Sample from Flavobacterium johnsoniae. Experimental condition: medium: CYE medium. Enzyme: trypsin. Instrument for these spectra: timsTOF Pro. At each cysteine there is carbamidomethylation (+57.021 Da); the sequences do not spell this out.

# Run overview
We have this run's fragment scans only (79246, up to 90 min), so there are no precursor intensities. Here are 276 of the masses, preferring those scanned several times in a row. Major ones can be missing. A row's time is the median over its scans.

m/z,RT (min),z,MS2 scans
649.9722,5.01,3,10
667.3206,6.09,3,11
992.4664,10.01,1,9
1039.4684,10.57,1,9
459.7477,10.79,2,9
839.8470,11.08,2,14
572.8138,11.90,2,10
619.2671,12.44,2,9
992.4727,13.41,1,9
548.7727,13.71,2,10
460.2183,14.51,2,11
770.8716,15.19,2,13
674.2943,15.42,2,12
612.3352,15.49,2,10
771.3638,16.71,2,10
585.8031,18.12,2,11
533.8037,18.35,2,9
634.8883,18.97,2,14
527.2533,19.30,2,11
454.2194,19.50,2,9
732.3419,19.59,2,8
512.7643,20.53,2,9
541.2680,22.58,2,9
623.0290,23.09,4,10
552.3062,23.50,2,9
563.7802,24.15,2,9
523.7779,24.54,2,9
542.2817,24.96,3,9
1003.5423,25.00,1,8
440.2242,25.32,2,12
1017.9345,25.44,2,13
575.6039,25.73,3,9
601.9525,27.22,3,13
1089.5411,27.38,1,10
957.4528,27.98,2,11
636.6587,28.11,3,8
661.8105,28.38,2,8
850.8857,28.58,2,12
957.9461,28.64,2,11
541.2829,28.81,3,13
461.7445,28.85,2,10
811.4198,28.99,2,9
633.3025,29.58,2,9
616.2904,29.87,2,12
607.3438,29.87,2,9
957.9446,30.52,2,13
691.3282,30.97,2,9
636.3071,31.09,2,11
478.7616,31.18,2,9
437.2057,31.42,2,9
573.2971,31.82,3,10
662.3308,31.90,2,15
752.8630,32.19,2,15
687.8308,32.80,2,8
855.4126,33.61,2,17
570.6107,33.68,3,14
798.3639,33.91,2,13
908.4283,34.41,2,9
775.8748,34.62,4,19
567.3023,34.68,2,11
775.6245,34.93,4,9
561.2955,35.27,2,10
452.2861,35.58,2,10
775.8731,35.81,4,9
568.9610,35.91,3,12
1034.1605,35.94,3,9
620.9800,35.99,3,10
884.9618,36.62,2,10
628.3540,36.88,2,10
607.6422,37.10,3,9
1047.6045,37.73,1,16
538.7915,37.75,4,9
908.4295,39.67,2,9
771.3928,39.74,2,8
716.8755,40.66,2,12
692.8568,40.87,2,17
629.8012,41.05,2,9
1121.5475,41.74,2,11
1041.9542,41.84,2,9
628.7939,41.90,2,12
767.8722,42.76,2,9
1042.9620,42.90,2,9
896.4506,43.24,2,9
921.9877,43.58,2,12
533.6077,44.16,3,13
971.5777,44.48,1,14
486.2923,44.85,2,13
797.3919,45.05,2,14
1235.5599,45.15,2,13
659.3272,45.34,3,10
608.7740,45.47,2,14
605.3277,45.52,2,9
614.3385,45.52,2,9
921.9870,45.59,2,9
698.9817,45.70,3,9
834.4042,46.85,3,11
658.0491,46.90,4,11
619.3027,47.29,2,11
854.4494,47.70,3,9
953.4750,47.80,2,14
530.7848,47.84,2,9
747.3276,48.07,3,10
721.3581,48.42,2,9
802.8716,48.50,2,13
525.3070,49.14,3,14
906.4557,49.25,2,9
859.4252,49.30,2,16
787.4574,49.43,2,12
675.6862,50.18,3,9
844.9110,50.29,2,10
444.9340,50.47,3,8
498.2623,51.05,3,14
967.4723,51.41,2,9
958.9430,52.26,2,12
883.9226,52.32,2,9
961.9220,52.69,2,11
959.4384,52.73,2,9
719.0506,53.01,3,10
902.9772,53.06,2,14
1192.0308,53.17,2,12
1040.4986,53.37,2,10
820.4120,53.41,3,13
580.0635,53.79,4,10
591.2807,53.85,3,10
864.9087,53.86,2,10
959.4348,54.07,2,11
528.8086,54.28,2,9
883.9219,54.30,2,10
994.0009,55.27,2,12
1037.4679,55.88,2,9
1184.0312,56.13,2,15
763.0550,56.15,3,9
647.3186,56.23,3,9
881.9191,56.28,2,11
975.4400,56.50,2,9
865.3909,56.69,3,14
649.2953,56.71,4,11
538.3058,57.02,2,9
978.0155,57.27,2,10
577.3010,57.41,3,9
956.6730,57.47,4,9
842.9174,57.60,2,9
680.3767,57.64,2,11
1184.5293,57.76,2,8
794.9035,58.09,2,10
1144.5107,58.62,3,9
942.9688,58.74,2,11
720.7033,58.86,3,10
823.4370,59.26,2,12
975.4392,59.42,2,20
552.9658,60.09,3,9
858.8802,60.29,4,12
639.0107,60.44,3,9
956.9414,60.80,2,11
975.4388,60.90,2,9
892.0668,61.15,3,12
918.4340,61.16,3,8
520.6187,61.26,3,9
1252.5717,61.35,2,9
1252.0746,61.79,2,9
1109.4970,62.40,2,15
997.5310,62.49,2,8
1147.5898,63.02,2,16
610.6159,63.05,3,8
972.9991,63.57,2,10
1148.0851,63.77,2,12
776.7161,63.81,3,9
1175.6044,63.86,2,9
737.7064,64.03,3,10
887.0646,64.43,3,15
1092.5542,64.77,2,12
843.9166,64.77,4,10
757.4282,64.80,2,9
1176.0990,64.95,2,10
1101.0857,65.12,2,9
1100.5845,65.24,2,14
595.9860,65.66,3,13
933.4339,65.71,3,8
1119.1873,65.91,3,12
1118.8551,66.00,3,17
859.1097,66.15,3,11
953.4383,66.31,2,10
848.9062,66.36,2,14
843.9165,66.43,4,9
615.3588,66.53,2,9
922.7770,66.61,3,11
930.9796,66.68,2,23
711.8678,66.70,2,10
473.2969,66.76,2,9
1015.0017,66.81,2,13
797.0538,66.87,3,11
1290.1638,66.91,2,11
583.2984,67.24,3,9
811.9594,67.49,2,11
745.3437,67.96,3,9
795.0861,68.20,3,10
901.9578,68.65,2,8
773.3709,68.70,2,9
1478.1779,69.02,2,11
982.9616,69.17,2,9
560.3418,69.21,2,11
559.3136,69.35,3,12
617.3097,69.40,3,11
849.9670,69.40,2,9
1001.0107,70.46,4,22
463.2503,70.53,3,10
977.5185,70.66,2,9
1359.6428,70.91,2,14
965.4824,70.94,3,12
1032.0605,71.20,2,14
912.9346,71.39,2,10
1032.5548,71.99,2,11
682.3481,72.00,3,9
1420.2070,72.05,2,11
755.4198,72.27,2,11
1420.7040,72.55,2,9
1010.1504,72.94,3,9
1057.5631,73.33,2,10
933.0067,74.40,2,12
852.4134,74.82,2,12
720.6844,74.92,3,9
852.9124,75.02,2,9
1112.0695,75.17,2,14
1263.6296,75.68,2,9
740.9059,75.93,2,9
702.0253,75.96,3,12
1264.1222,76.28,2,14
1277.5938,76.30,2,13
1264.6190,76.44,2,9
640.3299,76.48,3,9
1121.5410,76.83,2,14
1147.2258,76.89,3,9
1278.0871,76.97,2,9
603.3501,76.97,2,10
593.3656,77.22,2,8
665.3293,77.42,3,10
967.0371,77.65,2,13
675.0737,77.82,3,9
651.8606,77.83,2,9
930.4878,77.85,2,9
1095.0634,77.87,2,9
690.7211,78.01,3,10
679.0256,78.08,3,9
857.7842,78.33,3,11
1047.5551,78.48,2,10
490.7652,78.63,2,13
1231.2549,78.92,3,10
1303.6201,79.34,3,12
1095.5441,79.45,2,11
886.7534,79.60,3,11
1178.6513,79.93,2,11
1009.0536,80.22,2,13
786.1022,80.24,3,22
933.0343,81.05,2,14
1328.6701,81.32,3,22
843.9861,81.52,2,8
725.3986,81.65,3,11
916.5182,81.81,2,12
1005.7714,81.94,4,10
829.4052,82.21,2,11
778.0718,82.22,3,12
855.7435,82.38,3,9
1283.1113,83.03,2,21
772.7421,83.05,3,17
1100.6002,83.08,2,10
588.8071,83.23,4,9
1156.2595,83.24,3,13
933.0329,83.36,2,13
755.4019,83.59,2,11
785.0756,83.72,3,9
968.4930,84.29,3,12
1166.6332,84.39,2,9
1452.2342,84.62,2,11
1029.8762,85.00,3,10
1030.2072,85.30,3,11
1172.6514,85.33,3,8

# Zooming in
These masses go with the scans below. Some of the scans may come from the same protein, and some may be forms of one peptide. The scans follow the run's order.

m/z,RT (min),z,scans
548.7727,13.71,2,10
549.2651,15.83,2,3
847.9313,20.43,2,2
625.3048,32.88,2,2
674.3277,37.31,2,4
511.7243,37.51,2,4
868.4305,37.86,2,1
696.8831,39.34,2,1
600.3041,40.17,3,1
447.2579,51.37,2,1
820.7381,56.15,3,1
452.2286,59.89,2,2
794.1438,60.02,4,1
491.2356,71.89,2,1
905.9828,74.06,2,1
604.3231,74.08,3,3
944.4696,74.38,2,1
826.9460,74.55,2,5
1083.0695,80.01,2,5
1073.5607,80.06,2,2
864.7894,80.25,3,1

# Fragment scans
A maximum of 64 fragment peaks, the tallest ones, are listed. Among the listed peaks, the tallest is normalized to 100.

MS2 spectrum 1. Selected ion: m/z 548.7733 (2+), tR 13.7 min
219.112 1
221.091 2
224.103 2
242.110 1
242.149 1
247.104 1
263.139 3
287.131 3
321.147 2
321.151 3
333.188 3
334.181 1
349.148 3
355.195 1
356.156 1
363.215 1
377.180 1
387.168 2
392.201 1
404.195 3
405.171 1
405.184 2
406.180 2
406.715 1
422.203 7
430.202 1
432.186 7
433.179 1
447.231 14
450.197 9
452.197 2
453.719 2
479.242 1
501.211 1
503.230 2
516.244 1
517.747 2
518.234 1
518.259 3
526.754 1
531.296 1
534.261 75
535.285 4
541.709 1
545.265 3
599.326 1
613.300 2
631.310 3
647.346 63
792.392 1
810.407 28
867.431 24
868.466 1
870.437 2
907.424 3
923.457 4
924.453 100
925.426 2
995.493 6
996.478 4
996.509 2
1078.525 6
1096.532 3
Assignments:
221.091 int(GY)
287.131 b4
333.188 y3
349.148 int(AGGY)
422.203 a5
430.202 y4-NH3
432.186 b5-H2O
447.231 y4
450.197 b5
453.719 y9-H2O²⁺
534.261 y5
545.265 b6-H2O
647.346 y6
792.392 y7-H2O
810.407 y7
867.431 y8
907.424 y9-NH3
924.453 y9
995.493 y10
1096.532 precursor
Plausible peptides:
  TAGGYISNASR (confidence 99%)
From: SusC-like TonB-dependent receptor (Fjoh_4814, A5FAF5)

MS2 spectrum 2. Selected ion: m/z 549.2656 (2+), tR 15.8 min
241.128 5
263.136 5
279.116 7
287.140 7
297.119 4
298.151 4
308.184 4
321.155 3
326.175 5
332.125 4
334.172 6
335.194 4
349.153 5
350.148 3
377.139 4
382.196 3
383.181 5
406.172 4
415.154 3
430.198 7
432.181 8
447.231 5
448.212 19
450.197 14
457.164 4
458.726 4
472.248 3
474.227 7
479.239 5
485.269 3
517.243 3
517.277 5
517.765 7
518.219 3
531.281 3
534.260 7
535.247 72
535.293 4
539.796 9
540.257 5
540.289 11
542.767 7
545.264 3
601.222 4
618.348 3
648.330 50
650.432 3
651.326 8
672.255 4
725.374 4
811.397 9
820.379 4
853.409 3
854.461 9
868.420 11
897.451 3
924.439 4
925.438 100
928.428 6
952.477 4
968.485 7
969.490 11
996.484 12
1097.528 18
Relative to scan 1, this peptide measures about 0.98 Da heavier. Shared peaks include scan 1's b5. Moved by the same mass: scan 1's y4 to 448.212, y5 to 535.247, y6 to 648.330, y7 to 811.397, y8 to 868.420.
Assignments:
287.140 b4
349.153 int(AGGY)
430.198 y4-H2O
432.181 b5-H2O
448.212 y4
450.197 b5
517.243 y5-H2O
518.219 y5-NH3
535.247 y5
540.257 precursor-H2O²⁺
545.264 b6-H2O
648.330 y6
811.397 y7
868.420 y8
925.438 y9
996.484 y10
1097.528 precursor
Plausible peptides:
  TAGGYISN(+0.98)ASR (confidence 85%)
From: SusC-like TonB-dependent receptor (Fjoh_4814, A5FAF5)

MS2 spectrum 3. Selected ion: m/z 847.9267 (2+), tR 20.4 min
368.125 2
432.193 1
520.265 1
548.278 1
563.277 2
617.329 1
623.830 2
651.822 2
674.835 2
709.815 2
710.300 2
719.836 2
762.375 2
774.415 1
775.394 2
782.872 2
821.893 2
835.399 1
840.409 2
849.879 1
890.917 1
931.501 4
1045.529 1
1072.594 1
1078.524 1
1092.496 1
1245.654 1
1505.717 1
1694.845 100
Relative to scan 1, the neutral mass is about 598.31 Da heavier. Moved by the same mass: scan 1's y3 to 931.501 (y8 here), y4 to 1045.529 (y9 here), y6 to 1245.654 (y11 here).
Assignments:
432.193 b5-H2O
563.277 b6
617.329 y5
709.815 b14-NH3²⁺
835.399 b9
931.501 y8
1045.529 y9
1078.524 b11
1245.654 y11
1505.717 y14-NH3
1694.845 precursor
Plausible peptides:
  TAGGYISNASRNENIK (confidence 90%)
From: SusC-like TonB-dependent receptor (Fjoh_4814, A5FAF5)

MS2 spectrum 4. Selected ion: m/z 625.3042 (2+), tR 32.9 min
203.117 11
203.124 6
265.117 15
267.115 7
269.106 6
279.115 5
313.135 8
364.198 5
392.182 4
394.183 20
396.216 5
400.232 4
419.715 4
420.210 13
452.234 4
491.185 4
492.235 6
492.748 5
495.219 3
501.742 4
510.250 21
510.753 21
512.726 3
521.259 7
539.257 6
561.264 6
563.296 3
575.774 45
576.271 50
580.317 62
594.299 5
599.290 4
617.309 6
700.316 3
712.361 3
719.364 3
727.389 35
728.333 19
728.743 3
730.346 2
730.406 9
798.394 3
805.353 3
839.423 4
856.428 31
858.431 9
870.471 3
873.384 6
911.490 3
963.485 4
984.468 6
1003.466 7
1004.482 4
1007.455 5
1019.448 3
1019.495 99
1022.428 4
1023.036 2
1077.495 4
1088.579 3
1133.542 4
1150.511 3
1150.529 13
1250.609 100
Assignments:
203.124 a2
364.198 y5²⁺
394.183 b3
400.232 y3-NH3
419.715 y6-H2O²⁺
420.210 y6-NH3²⁺
501.742 y7-NH3²⁺
510.250 y7²⁺
510.753 y7²⁺+i
563.296 y4-NH3
575.774 y8²⁺
576.271 y8²⁺+i
580.317 y4
727.389 y5
856.428 y6
1019.495 y7
1150.529 y8
Plausible peptides:
  VMYEFYNRK (confidence 99%)
From: SusC-like TonB-dependent receptor (Fjoh_4814, A5FAF5)

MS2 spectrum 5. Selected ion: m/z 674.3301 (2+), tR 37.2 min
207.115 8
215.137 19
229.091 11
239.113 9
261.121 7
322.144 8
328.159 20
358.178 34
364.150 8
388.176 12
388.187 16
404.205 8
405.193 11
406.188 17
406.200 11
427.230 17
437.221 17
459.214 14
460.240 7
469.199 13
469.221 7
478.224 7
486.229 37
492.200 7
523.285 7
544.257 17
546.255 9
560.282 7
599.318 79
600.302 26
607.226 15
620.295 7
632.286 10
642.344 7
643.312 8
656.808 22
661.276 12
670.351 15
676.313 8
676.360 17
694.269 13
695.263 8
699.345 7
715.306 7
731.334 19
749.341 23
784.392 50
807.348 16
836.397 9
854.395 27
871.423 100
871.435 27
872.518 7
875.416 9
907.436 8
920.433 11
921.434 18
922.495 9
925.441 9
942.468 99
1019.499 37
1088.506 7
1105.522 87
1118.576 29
Assignments:
215.137 a2
239.113 y2-H2O
358.178 y3
388.187 b3-H2O
406.200 b3
427.230 int(NALQ)
469.199 y4-NH3
486.229 y4
544.257 y10-H2O²⁺
546.255 b5-H2O
599.318 y5
661.276 b6-NH3
670.351 y6
731.334 b7-H2O
749.341 b7
784.392 y7
854.395 y8-NH3
871.423 y8
925.441 y9-NH3
942.468 y9
1088.506 y10-NH3
1105.522 y10
Plausible peptides:
  ELYASNALQTTH (confidence 99%)
From: SusC-like TonB-dependent receptor (Fjoh_4814, A5FAF5)

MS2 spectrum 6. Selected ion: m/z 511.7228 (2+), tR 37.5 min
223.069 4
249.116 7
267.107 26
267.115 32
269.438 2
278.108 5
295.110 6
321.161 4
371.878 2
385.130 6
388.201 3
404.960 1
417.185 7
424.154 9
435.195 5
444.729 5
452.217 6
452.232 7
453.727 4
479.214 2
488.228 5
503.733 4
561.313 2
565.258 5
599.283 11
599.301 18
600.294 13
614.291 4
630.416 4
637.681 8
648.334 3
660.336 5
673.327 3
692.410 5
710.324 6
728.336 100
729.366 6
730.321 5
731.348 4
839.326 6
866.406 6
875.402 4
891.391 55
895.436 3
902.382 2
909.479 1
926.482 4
Assignments:
267.115 a2
295.110 b2
424.154 b3
435.195 y3-NH3
452.232 y3
599.301 y4
710.324 y5-H2O
728.336 y5
891.391 y6
Plausible peptides:
  MYEFYNR (confidence 95%)
From: SusC-like TonB-dependent receptor (Fjoh_4814, A5FAF5)

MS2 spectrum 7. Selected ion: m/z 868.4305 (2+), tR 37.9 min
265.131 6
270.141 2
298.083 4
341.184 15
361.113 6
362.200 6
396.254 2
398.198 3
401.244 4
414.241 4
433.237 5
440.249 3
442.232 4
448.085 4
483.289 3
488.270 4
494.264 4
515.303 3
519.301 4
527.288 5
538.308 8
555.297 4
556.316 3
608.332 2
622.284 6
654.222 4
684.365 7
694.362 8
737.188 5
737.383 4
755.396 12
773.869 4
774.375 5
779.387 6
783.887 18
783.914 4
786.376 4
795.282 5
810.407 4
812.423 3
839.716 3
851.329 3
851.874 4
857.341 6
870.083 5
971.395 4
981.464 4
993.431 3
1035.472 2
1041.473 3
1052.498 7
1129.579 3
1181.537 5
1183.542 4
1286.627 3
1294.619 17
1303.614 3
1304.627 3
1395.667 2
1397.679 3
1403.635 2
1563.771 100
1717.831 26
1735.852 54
Assignments:
270.141 b3
341.184 b4
362.200 y3
433.237 y4
442.232 b5
684.365 b7
737.383 b8-H2O
755.396 b8
773.869 y15-NH3²⁺
774.375 y15-NH3²⁺+i
810.407 y7
812.423 b9
981.464 y9
1035.472 y10-NH3
1041.473 b11
1052.498 y10
1181.537 y11
1294.619 y12
1303.614 b13
1304.627 b13+i
1395.667 y13
1563.771 y15
1735.852 precursor
Plausible peptides:
  ATPATLEAGNDYVAQSK (confidence 99%)
From: SusC-like TonB-dependent receptor (Fjoh_4814, A5FAF5)

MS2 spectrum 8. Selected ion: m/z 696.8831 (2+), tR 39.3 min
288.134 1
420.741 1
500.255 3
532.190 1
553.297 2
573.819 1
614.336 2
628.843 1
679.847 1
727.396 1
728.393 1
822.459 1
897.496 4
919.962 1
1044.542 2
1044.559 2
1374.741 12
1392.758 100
Assignments:
420.741 b7²⁺
500.255 b4
553.297 y5
727.396 b6
822.459 b7-H2O
897.496 b8
1044.559 b9
1392.758 precursor
Plausible peptides:
  QRTNINLGFTTK (confidence 90%)
From: SusC-like TonB-dependent receptor (Fjoh_4814, A5FAF5)

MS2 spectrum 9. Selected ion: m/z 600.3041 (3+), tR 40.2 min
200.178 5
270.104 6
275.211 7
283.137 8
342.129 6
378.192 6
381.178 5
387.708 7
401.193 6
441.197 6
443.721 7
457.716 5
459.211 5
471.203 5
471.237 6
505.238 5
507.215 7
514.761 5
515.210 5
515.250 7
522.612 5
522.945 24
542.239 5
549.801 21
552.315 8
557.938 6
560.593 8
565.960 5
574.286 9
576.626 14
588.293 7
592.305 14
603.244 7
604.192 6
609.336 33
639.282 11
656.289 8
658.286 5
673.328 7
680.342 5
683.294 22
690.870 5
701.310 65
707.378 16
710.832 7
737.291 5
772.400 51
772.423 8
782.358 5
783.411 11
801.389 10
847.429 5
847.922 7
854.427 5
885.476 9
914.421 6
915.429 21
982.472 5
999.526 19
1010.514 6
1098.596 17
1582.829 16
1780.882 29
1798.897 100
Assignments:
275.211 y2
378.192 y6-NH3²⁺
549.801 y9²⁺
552.315 y4
592.305 y5-NH3
609.336 y5
683.294 b7-H2O
701.310 b7
772.400 y6
847.429 y15-H2O²⁺
847.922 y15-NH3²⁺
885.476 y7
914.421 b9
999.526 y8
1098.596 y9
1582.829 y14
1798.897 precursor
Plausible peptides:
  SESTT(-18.01)NVVNIYGNYKK (confidence 25%)
  SEST(-18.01)TNVVNIYGNYKK (confidence 25%)
  SES(-18.01)TTNVVNIYGNYKK (confidence 15%)
  S(-18.01)ESTTNVVNIYGNYKK (confidence 15%)
From: SusC-like TonB-dependent receptor (Fjoh_4814, A5FAF5), if the peptide is right

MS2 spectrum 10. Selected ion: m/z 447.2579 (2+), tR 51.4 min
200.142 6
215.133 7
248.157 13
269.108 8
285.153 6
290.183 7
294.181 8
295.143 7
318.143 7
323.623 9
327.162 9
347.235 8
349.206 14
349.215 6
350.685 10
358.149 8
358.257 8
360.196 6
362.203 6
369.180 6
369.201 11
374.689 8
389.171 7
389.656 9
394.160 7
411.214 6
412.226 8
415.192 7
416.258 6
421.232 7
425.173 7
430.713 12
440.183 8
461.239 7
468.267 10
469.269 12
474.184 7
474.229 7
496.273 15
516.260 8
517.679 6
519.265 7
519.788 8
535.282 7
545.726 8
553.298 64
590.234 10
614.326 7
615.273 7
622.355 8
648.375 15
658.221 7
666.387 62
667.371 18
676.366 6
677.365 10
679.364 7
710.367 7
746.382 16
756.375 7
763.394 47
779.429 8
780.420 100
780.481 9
Assignments:
200.142 a2
248.157 y2
285.153 int(NLG)
349.206 y3
496.273 y4
535.282 y5-H2O
553.298 y5
648.375 y6-H2O
666.387 y6
763.394 y7-NH3
780.420 y7
Plausible peptides:
  INLGFTTK (confidence 99%)
From: SusC-like TonB-dependent receptor (Fjoh_4814, A5FAF5)

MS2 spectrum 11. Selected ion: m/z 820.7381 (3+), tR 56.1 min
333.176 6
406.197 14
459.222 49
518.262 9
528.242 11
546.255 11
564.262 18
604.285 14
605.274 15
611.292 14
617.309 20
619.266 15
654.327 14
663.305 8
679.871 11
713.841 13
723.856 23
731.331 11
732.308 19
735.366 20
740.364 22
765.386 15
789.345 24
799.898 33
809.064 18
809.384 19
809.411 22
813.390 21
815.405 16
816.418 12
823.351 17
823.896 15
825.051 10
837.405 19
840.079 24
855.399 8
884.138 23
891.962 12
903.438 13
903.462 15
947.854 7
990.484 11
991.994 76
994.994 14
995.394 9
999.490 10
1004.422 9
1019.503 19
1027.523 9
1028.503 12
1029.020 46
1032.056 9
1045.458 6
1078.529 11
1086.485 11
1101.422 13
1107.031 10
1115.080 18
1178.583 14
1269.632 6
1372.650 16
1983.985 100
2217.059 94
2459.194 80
Assignments:
333.176 y3
406.197 b3
459.222 b4-H2O
546.255 b5-H2O
564.262 b5
713.841 b13-NH3²⁺
731.331 b7-H2O
732.308 b7-NH3
735.366 y14²⁺
813.390 b15-H2O²⁺
816.418 y8
903.462 y9
990.484 b9
991.994 y19²⁺
1027.523 y20²⁺
2217.059 y21
2459.194 precursor
Plausible peptides:
  ELYASNALQTTHNLSAQGNLGEK isolated at M+1 (confidence 75%)
  ELYASNALQ(+0.98)TTHNLSAQGNLGEK (confidence 10%)
  ELYASNALQTTHN(+0.98)LSAQGNLGEK (confidence 5%)
From: SusC-like TonB-dependent receptor (Fjoh_4814, A5FAF5)

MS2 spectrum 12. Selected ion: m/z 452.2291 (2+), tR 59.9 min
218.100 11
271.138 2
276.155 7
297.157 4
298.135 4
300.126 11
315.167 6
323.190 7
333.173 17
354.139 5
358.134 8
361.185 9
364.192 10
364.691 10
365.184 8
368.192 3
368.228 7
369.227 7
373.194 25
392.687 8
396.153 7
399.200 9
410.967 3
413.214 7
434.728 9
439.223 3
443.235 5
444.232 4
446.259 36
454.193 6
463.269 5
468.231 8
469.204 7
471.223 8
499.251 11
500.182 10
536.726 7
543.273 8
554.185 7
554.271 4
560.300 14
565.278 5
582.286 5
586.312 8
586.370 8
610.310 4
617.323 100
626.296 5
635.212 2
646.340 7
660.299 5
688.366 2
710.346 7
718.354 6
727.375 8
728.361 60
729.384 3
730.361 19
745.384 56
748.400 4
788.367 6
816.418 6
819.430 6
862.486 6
Assignments:
276.155 y2
315.167 y3-H2O
333.173 y3
364.192 y7-H2O²⁺
373.194 y7²⁺
413.214 int(QGNL)
446.259 y4
543.273 y5-NH3
560.300 y5
617.323 y6
727.375 y7-H2O
728.361 y7-NH3
745.384 y7
816.418 y8
Plausible peptides:
  SAQGNLGEK (confidence 99%)
From: SusC-like TonB-dependent receptor (Fjoh_4814, A5FAF5)

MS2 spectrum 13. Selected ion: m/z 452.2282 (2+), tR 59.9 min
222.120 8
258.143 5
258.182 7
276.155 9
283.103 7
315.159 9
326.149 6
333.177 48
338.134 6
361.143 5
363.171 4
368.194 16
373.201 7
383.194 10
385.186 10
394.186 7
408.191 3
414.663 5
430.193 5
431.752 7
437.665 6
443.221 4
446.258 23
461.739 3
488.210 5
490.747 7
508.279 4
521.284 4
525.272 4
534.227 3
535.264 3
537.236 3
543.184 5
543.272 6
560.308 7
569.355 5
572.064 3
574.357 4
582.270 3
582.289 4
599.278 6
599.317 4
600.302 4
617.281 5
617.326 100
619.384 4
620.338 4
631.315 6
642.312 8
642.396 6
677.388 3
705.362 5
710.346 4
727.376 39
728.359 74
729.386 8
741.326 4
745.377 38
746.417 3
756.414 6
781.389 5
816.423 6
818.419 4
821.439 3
The same precursor as scan 12 and at about the same time. Recurring here: scan 12's y2, y3, y4, y5, y6, y7, y7²⁺ and y8.
Assignments:
258.143 y2-H2O
276.155 y2
326.149 b4-H2O
333.177 y3
373.201 y7²⁺
443.221 precursor-H2O²⁺
446.258 y4
543.272 y5-NH3
560.308 y5
599.317 y6-H2O
600.302 y6-NH3
617.326 y6
727.376 y7-H2O
728.359 y7-NH3
745.377 y7
816.423 y8
Plausible peptides:
  SAQGNLGEK (confidence 99%)
From: SusC-like TonB-dependent receptor (Fjoh_4814, A5FAF5)

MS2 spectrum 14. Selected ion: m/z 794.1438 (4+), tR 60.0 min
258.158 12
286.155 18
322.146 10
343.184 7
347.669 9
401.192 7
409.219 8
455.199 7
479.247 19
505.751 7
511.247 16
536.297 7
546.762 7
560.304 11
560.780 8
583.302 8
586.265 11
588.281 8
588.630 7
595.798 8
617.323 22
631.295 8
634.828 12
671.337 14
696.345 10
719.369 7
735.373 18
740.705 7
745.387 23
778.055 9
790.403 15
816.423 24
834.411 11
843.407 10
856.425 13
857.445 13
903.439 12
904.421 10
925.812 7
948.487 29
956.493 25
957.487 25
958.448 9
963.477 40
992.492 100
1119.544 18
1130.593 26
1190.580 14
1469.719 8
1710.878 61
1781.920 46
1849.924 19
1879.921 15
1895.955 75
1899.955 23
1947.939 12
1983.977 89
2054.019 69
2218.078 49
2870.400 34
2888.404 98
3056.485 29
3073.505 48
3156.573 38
Against scan 12, the neutral mass is about 2270.10 Da heavier. Recurring here: that scan's y5, y6, y7 and y8.
Assignments:
258.158 a2
286.155 b2
560.304 y5
586.265 b5
595.798 b10²⁺
617.323 y6
696.345 b12²⁺
735.373 y14²⁺
745.387 y7
816.423 y8
843.407 b7
856.425 y16²⁺
903.439 y9
956.493 b8
963.477 y27³⁺
992.492 y19²⁺
1119.544 b9
1130.593 y11
1190.580 b10
1469.719 y14
1879.921 y18-NH3
1983.977 y19
2218.078 y21
2870.400 y27-H2O
2888.404 y27
3056.485 y28-H2O
Plausible peptides:
  VWDANKELYASNALQ(+0.98)TTHNLSAQGNLGEK (confidence 70%)
  VWDANKELYASN(+0.98)ALQTTHNLSAQGNLGEK (confidence 20%)
From: SusC-like TonB-dependent receptor (Fjoh_4814, A5FAF5)

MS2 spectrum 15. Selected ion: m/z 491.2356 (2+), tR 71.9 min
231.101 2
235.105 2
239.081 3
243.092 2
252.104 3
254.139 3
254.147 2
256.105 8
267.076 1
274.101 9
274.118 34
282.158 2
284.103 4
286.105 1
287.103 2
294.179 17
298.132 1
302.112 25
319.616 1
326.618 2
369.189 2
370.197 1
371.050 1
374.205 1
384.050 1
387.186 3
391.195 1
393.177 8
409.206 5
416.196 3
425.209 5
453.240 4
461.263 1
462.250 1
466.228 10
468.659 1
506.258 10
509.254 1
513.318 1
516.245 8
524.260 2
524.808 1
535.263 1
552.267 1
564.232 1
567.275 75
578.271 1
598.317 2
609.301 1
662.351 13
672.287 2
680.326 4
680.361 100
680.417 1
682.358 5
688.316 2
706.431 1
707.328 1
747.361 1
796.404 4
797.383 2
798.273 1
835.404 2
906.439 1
Assignments:
274.101 int(TGD)
274.118 a2
284.103 b2-H2O
294.179 y2
302.112 b2
387.186 int(LTGD)
391.195 y3-H2O
409.206 y3
425.209 y7-NH3²⁺
466.228 y4
516.245 b4
567.275 y5
662.351 y6-H2O
680.361 y6
Plausible peptides:
  DWLTGDFK (confidence 99%)
From: SusC-like TonB-dependent receptor (Fjoh_4814, A5FAF5)

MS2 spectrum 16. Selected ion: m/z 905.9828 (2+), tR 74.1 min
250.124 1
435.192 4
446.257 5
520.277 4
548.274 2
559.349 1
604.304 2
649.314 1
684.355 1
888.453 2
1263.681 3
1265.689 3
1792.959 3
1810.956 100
Assignments:
435.192 b4
446.257 y4
520.277 a5
548.274 b5
559.349 y5
649.314 b6
1263.681 y11
1810.956 precursor
Plausible peptides:
  FTADITKDFNVIAEVK (confidence 90%)
From: SusC-like TonB-dependent receptor (Fjoh_4814, A5FAF5)

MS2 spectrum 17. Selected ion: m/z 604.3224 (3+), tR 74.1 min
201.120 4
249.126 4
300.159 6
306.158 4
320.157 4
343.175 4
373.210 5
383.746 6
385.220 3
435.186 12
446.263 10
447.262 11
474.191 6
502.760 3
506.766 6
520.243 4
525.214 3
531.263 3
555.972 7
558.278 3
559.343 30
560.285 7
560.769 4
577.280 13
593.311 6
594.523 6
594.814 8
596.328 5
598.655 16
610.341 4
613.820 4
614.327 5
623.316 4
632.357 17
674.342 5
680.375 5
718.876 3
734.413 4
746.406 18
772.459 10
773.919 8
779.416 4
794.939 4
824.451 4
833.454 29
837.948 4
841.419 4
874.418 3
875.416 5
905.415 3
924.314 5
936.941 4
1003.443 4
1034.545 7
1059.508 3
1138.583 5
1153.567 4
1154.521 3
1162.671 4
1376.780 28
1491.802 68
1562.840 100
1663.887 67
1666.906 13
The same neutral mass as scan 16, at another charge and at about the same time. The peaks in common include that scan's b4, y4 and y5.
Assignments:
249.126 b2
320.157 b3
435.186 b4
446.263 y4
559.343 y5
577.280 b10²⁺
598.655 precursor-NH3³⁺
632.357 y11²⁺
674.342 b12-H2O²⁺
680.375 y12-NH3²⁺
718.876 b13²⁺
746.406 y13²⁺
772.459 y7
874.418 b8-H2O
875.416 b8-NH3
1034.545 y9
1153.567 b10
1376.780 y12
1491.802 y13
1562.840 y14
1663.887 y15
Plausible peptides:
  FTADITKDFNVIAEVK (confidence 99%)
From: SusC-like TonB-dependent receptor (Fjoh_4814, A5FAF5)

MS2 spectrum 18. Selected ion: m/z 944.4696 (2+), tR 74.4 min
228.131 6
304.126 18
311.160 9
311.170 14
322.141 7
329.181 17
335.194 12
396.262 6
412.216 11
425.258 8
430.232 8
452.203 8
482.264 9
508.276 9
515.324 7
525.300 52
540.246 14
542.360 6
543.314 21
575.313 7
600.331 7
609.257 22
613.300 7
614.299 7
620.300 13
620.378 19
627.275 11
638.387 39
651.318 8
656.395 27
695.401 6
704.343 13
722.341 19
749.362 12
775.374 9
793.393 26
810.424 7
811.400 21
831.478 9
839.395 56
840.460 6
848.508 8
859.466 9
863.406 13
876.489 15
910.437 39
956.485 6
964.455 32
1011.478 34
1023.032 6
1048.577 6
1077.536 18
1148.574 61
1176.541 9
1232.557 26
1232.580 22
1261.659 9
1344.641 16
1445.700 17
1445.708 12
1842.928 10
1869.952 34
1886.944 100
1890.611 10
Assignments:
304.126 b3-H2O
322.141 b3
540.246 b5
627.275 b6
749.362 y6
793.393 b8-H2O
811.400 b8
863.406 y7
964.455 y8
1077.536 y9
1148.574 y10
1261.659 y11
Plausible peptides:
  SSFFASIALTNQEGM(+15.99)LR (confidence 99%)
From: SusC-like TonB-dependent receptor (Fjoh_4814, A5FAF5)
Apparently also in the isolation window: LNTLTLGYTAPEMFTSK, charge 2, m/z 943.98; its peaks: b3 329.181, y3 335.194, y4 482.264, b5 543.314, y5 613.300, b6 656.395, y7 839.395, b8 876.489, y8 910.437, y9 1011.478, y13 1445.700

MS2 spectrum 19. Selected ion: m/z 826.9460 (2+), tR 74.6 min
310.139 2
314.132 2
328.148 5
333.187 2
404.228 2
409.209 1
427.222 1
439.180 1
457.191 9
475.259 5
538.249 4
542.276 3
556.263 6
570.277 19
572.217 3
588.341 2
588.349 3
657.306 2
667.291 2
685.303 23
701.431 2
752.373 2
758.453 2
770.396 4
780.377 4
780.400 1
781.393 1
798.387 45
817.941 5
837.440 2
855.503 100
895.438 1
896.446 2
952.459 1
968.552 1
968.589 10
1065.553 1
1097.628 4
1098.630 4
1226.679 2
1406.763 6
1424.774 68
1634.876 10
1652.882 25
Assignments:
310.139 int(PTE-H2O)
314.132 int(DPT)
328.148 int(PTE)
333.187 y3
404.228 y4
409.209 b4-H2O
427.222 b4
457.191 int(PTEE)
475.259 y5
538.249 b5-H2O
556.263 b5
570.277 int(PTEEI)
588.349 y6
657.306 a6
667.291 b6-H2O
685.303 b6
701.431 y7
758.453 y8
770.396 y15²⁺
780.377 b7-H2O
798.387 b7
817.941 precursor-H2O²⁺
855.503 y9
895.438 b8
952.459 b9
968.589 y10
1065.553 b10
1097.628 y11
1098.630 y11+i
1226.679 y12
1406.763 y14-H2O
1424.774 y14
1652.882 precursor
Plausible peptides:
  LDPTEEIPGLIAAGTR (confidence 99%)
From: SusC-like TonB-dependent receptor (Fjoh_4814, A5FAF5)

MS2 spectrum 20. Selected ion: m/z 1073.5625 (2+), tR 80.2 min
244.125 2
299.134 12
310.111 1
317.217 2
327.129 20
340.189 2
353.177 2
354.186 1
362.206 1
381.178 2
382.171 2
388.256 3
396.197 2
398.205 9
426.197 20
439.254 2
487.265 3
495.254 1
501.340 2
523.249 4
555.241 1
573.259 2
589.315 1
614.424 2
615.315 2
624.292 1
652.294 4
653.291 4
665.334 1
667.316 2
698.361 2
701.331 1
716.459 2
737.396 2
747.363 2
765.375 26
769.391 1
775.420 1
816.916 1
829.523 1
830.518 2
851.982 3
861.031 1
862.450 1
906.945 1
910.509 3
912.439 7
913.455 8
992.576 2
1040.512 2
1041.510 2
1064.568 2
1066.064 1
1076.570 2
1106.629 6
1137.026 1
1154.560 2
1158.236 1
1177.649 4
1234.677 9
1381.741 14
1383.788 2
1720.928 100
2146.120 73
Assignments:
299.134 a4
317.217 y3
327.129 b4
340.189 int(PEI)
388.256 y4
398.205 a5
426.197 b5
439.254 int(VPEI)
495.254 a6
501.340 y5
523.249 b6
614.424 y6
615.315 int(PEIFGA)
652.294 b7
747.363 b8-H2O
765.375 b8
829.523 y8
910.509 y17²⁺
912.439 b9
992.576 y9
1040.512 b11
1041.510 b11+i
1064.568 precursor-H2O²⁺
1106.629 y10
1154.560 b12
1177.649 y11
1234.677 y12
1381.741 y13
1720.928 y16
2146.120 precursor
Plausible peptides:
  T(-18.01)DGAVPEIFGANYNTLLAGIK (confidence 60%)
  TD(-18.01)GAVPEIFGANYNTLLAGIK (confidence 25%)
From: SusC-like TonB-dependent receptor (Fjoh_4814, A5FAF5)

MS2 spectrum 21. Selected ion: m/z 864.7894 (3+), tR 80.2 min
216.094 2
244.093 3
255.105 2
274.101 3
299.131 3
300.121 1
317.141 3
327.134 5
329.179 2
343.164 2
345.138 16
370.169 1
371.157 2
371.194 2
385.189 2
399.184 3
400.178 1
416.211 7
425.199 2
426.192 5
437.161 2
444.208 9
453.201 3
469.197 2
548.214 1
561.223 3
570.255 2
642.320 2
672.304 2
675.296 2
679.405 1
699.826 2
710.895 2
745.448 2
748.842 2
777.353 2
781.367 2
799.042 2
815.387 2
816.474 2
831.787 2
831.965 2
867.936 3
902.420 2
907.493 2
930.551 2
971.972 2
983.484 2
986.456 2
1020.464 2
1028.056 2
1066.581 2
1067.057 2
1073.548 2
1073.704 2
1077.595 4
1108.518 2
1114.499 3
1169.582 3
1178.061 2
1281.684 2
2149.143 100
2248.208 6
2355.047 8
Assignments:
244.093 int(DGA)
274.101 b3
327.134 b4-H2O
329.179 int(NTL)
345.138 b4
416.211 a5
426.192 b5-H2O
444.208 b5
710.895 y12²⁺
745.448 y6
816.474 y7
831.965 y15²⁺
1066.581 y19-NH3²⁺
1073.548 b21²⁺
2149.143 y19
2248.208 y20
Plausible peptides:
  TDGAVPEIFGANYNTLLAGIKNWK (confidence 90%)
From: SusC-like TonB-dependent receptor (Fjoh_4814, A5FAF5)

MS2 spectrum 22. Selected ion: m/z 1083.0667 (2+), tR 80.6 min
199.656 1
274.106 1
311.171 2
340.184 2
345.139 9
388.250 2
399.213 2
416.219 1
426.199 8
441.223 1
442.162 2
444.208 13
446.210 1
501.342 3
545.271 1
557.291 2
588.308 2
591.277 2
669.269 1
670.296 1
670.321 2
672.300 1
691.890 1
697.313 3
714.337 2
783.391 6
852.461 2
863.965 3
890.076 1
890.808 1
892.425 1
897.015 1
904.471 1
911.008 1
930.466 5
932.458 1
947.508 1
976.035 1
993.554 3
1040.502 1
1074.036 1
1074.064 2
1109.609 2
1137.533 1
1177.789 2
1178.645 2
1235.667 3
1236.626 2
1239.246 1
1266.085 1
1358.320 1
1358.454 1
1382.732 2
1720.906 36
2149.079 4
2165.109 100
Against scan 21, the neutral mass is about 427.23 Da lighter. Recurring here: scan 21's b3, b4 and b5.
Assignments:
274.106 b3
345.139 b4
388.250 y4
426.199 b5-H2O
444.208 b5
501.342 y5
670.296 b7
783.391 b8
852.461 y16-H2O²⁺
911.008 y17²⁺
930.466 b9
993.554 y9
1040.502 b11-H2O
1074.064 precursor-H2O²⁺
1178.645 y11
1235.667 y12
1382.732 y13
2165.109 precursor
Plausible peptides:
  TDGAVPEIFGANYN(+0.98)TLLAGIK (confidence 80%)
  TDGAVPEIFGAN(+0.98)YNTLLAGIK (confidence 10%)
From: SusC-like TonB-dependent receptor (Fjoh_4814, A5FAF5)

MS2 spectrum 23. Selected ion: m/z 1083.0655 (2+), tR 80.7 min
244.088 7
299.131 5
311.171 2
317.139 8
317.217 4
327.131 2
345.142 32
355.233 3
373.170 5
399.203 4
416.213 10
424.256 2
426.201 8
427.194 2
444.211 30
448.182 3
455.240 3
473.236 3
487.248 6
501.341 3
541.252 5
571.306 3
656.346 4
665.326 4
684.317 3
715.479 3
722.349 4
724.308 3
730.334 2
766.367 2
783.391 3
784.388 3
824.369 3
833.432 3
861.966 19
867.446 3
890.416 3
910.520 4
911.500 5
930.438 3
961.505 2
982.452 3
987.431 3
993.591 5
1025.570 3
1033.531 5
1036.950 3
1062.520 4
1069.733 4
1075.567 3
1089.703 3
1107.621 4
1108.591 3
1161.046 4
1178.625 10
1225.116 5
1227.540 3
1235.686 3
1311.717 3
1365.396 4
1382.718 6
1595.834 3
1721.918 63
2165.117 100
Against scan 21, this peptide measures about 427.23 Da lighter. Shared peaks include scan 21's b4 and b5. Shifted by that mass: scan 21's y19 to 1721.918 (y16 here).
Assignments:
317.217 y3
327.131 b4-H2O
345.142 b4
355.233 int(LLAG)
416.213 a5
426.201 b5-H2O
444.211 b5
501.341 y5
541.252 b6
715.479 y7
783.391 b8
930.438 b9
1107.621 y10
1178.625 y11
1235.686 y12
1382.718 y13
1721.918 y16
2165.117 precursor
Plausible peptides:
  TDGAVPEIFGANYN(+0.98)TLLAGIK (confidence 55%)
  TDGAVPEIFGAN(+0.98)YNTLLAGIK (confidence 40%)
From: SusC-like TonB-dependent receptor (Fjoh_4814, A5FAF5)

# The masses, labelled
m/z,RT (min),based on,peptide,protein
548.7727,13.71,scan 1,TAGGYISNASR,SusC-like TonB-dependent receptor (A5FAF5)
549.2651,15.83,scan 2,TAGGYISN(+0.98)ASR,SusC-like TonB-dependent receptor (A5FAF5)
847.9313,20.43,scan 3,TAGGYISNASRNENIK,SusC-like TonB-dependent receptor (A5FAF5)
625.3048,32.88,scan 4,VMYEFYNRK,SusC-like TonB-dependent receptor (A5FAF5)
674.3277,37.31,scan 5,ELYASNALQTTH,SusC-like TonB-dependent receptor (A5FAF5)
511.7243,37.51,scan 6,MYEFYNR,SusC-like TonB-dependent receptor (A5FAF5)
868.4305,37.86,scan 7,ATPATLEAGNDYVAQSK,SusC-like TonB-dependent receptor (A5FAF5)
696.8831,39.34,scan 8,QRTNINLGFTTK,SusC-like TonB-dependent receptor (A5FAF5)
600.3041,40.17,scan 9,SESTT(-18.01)NVVNIYGNYKK (only a guess),"SusC-like TonB-dependent receptor (A5FAF5), if the peptide is right"
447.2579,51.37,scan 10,INLGFTTK,SusC-like TonB-dependent receptor (A5FAF5)
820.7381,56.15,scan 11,ELYASNALQTTHNLSAQGNLGEK isolated at M+1 (modification uncertain),SusC-like TonB-dependent receptor (A5FAF5)
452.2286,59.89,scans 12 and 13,SAQGNLGEK,SusC-like TonB-dependent receptor (A5FAF5)
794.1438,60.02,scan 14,VWDANKELYASNALQ(+0.98)TTHNLSAQGNLGEK (site uncertain),SusC-like TonB-dependent receptor (A5FAF5)
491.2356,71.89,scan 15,DWLTGDFK,SusC-like TonB-dependent receptor (A5FAF5)
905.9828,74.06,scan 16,FTADITKDFNVIAEVK,SusC-like TonB-dependent receptor (A5FAF5)
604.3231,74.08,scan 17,FTADITKDFNVIAEVK,SusC-like TonB-dependent receptor (A5FAF5)
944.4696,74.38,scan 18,SSFFASIALTNQEGM(+15.99)LR,SusC-like TonB-dependent receptor (A5FAF5)
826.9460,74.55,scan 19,LDPTEEIPGLIAAGTR,SusC-like TonB-dependent receptor (A5FAF5)
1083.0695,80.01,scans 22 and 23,TDGAVPEIFGANYN(+0.98)TLLAGIK (site uncertain),SusC-like TonB-dependent receptor (A5FAF5)
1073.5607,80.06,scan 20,T(-18.01)DGAVPEIFGANYNTLLAGIK (site uncertain),SusC-like TonB-dependent receptor (A5FAF5)
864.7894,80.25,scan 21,TDGAVPEIFGANYNTLLAGIKNWK,SusC-like TonB-dependent receptor (A5FAF5)

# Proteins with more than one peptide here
- Scans 1, 2, 3, 4, 5, 6, 7, 8, 10, 11, 12, 13, 14, 15, 16, 17, 18, 19, 20, 21, 22 and 23: 17 peptides of SusC-like TonB-dependent receptor (Fjoh_4814, A5FAF5). These scans cover residues 254-293, 323-368, 375-386, 389-396, 448-463, 472-496 and 521-537 of its 1095 residues. Scan 9 may belong here too.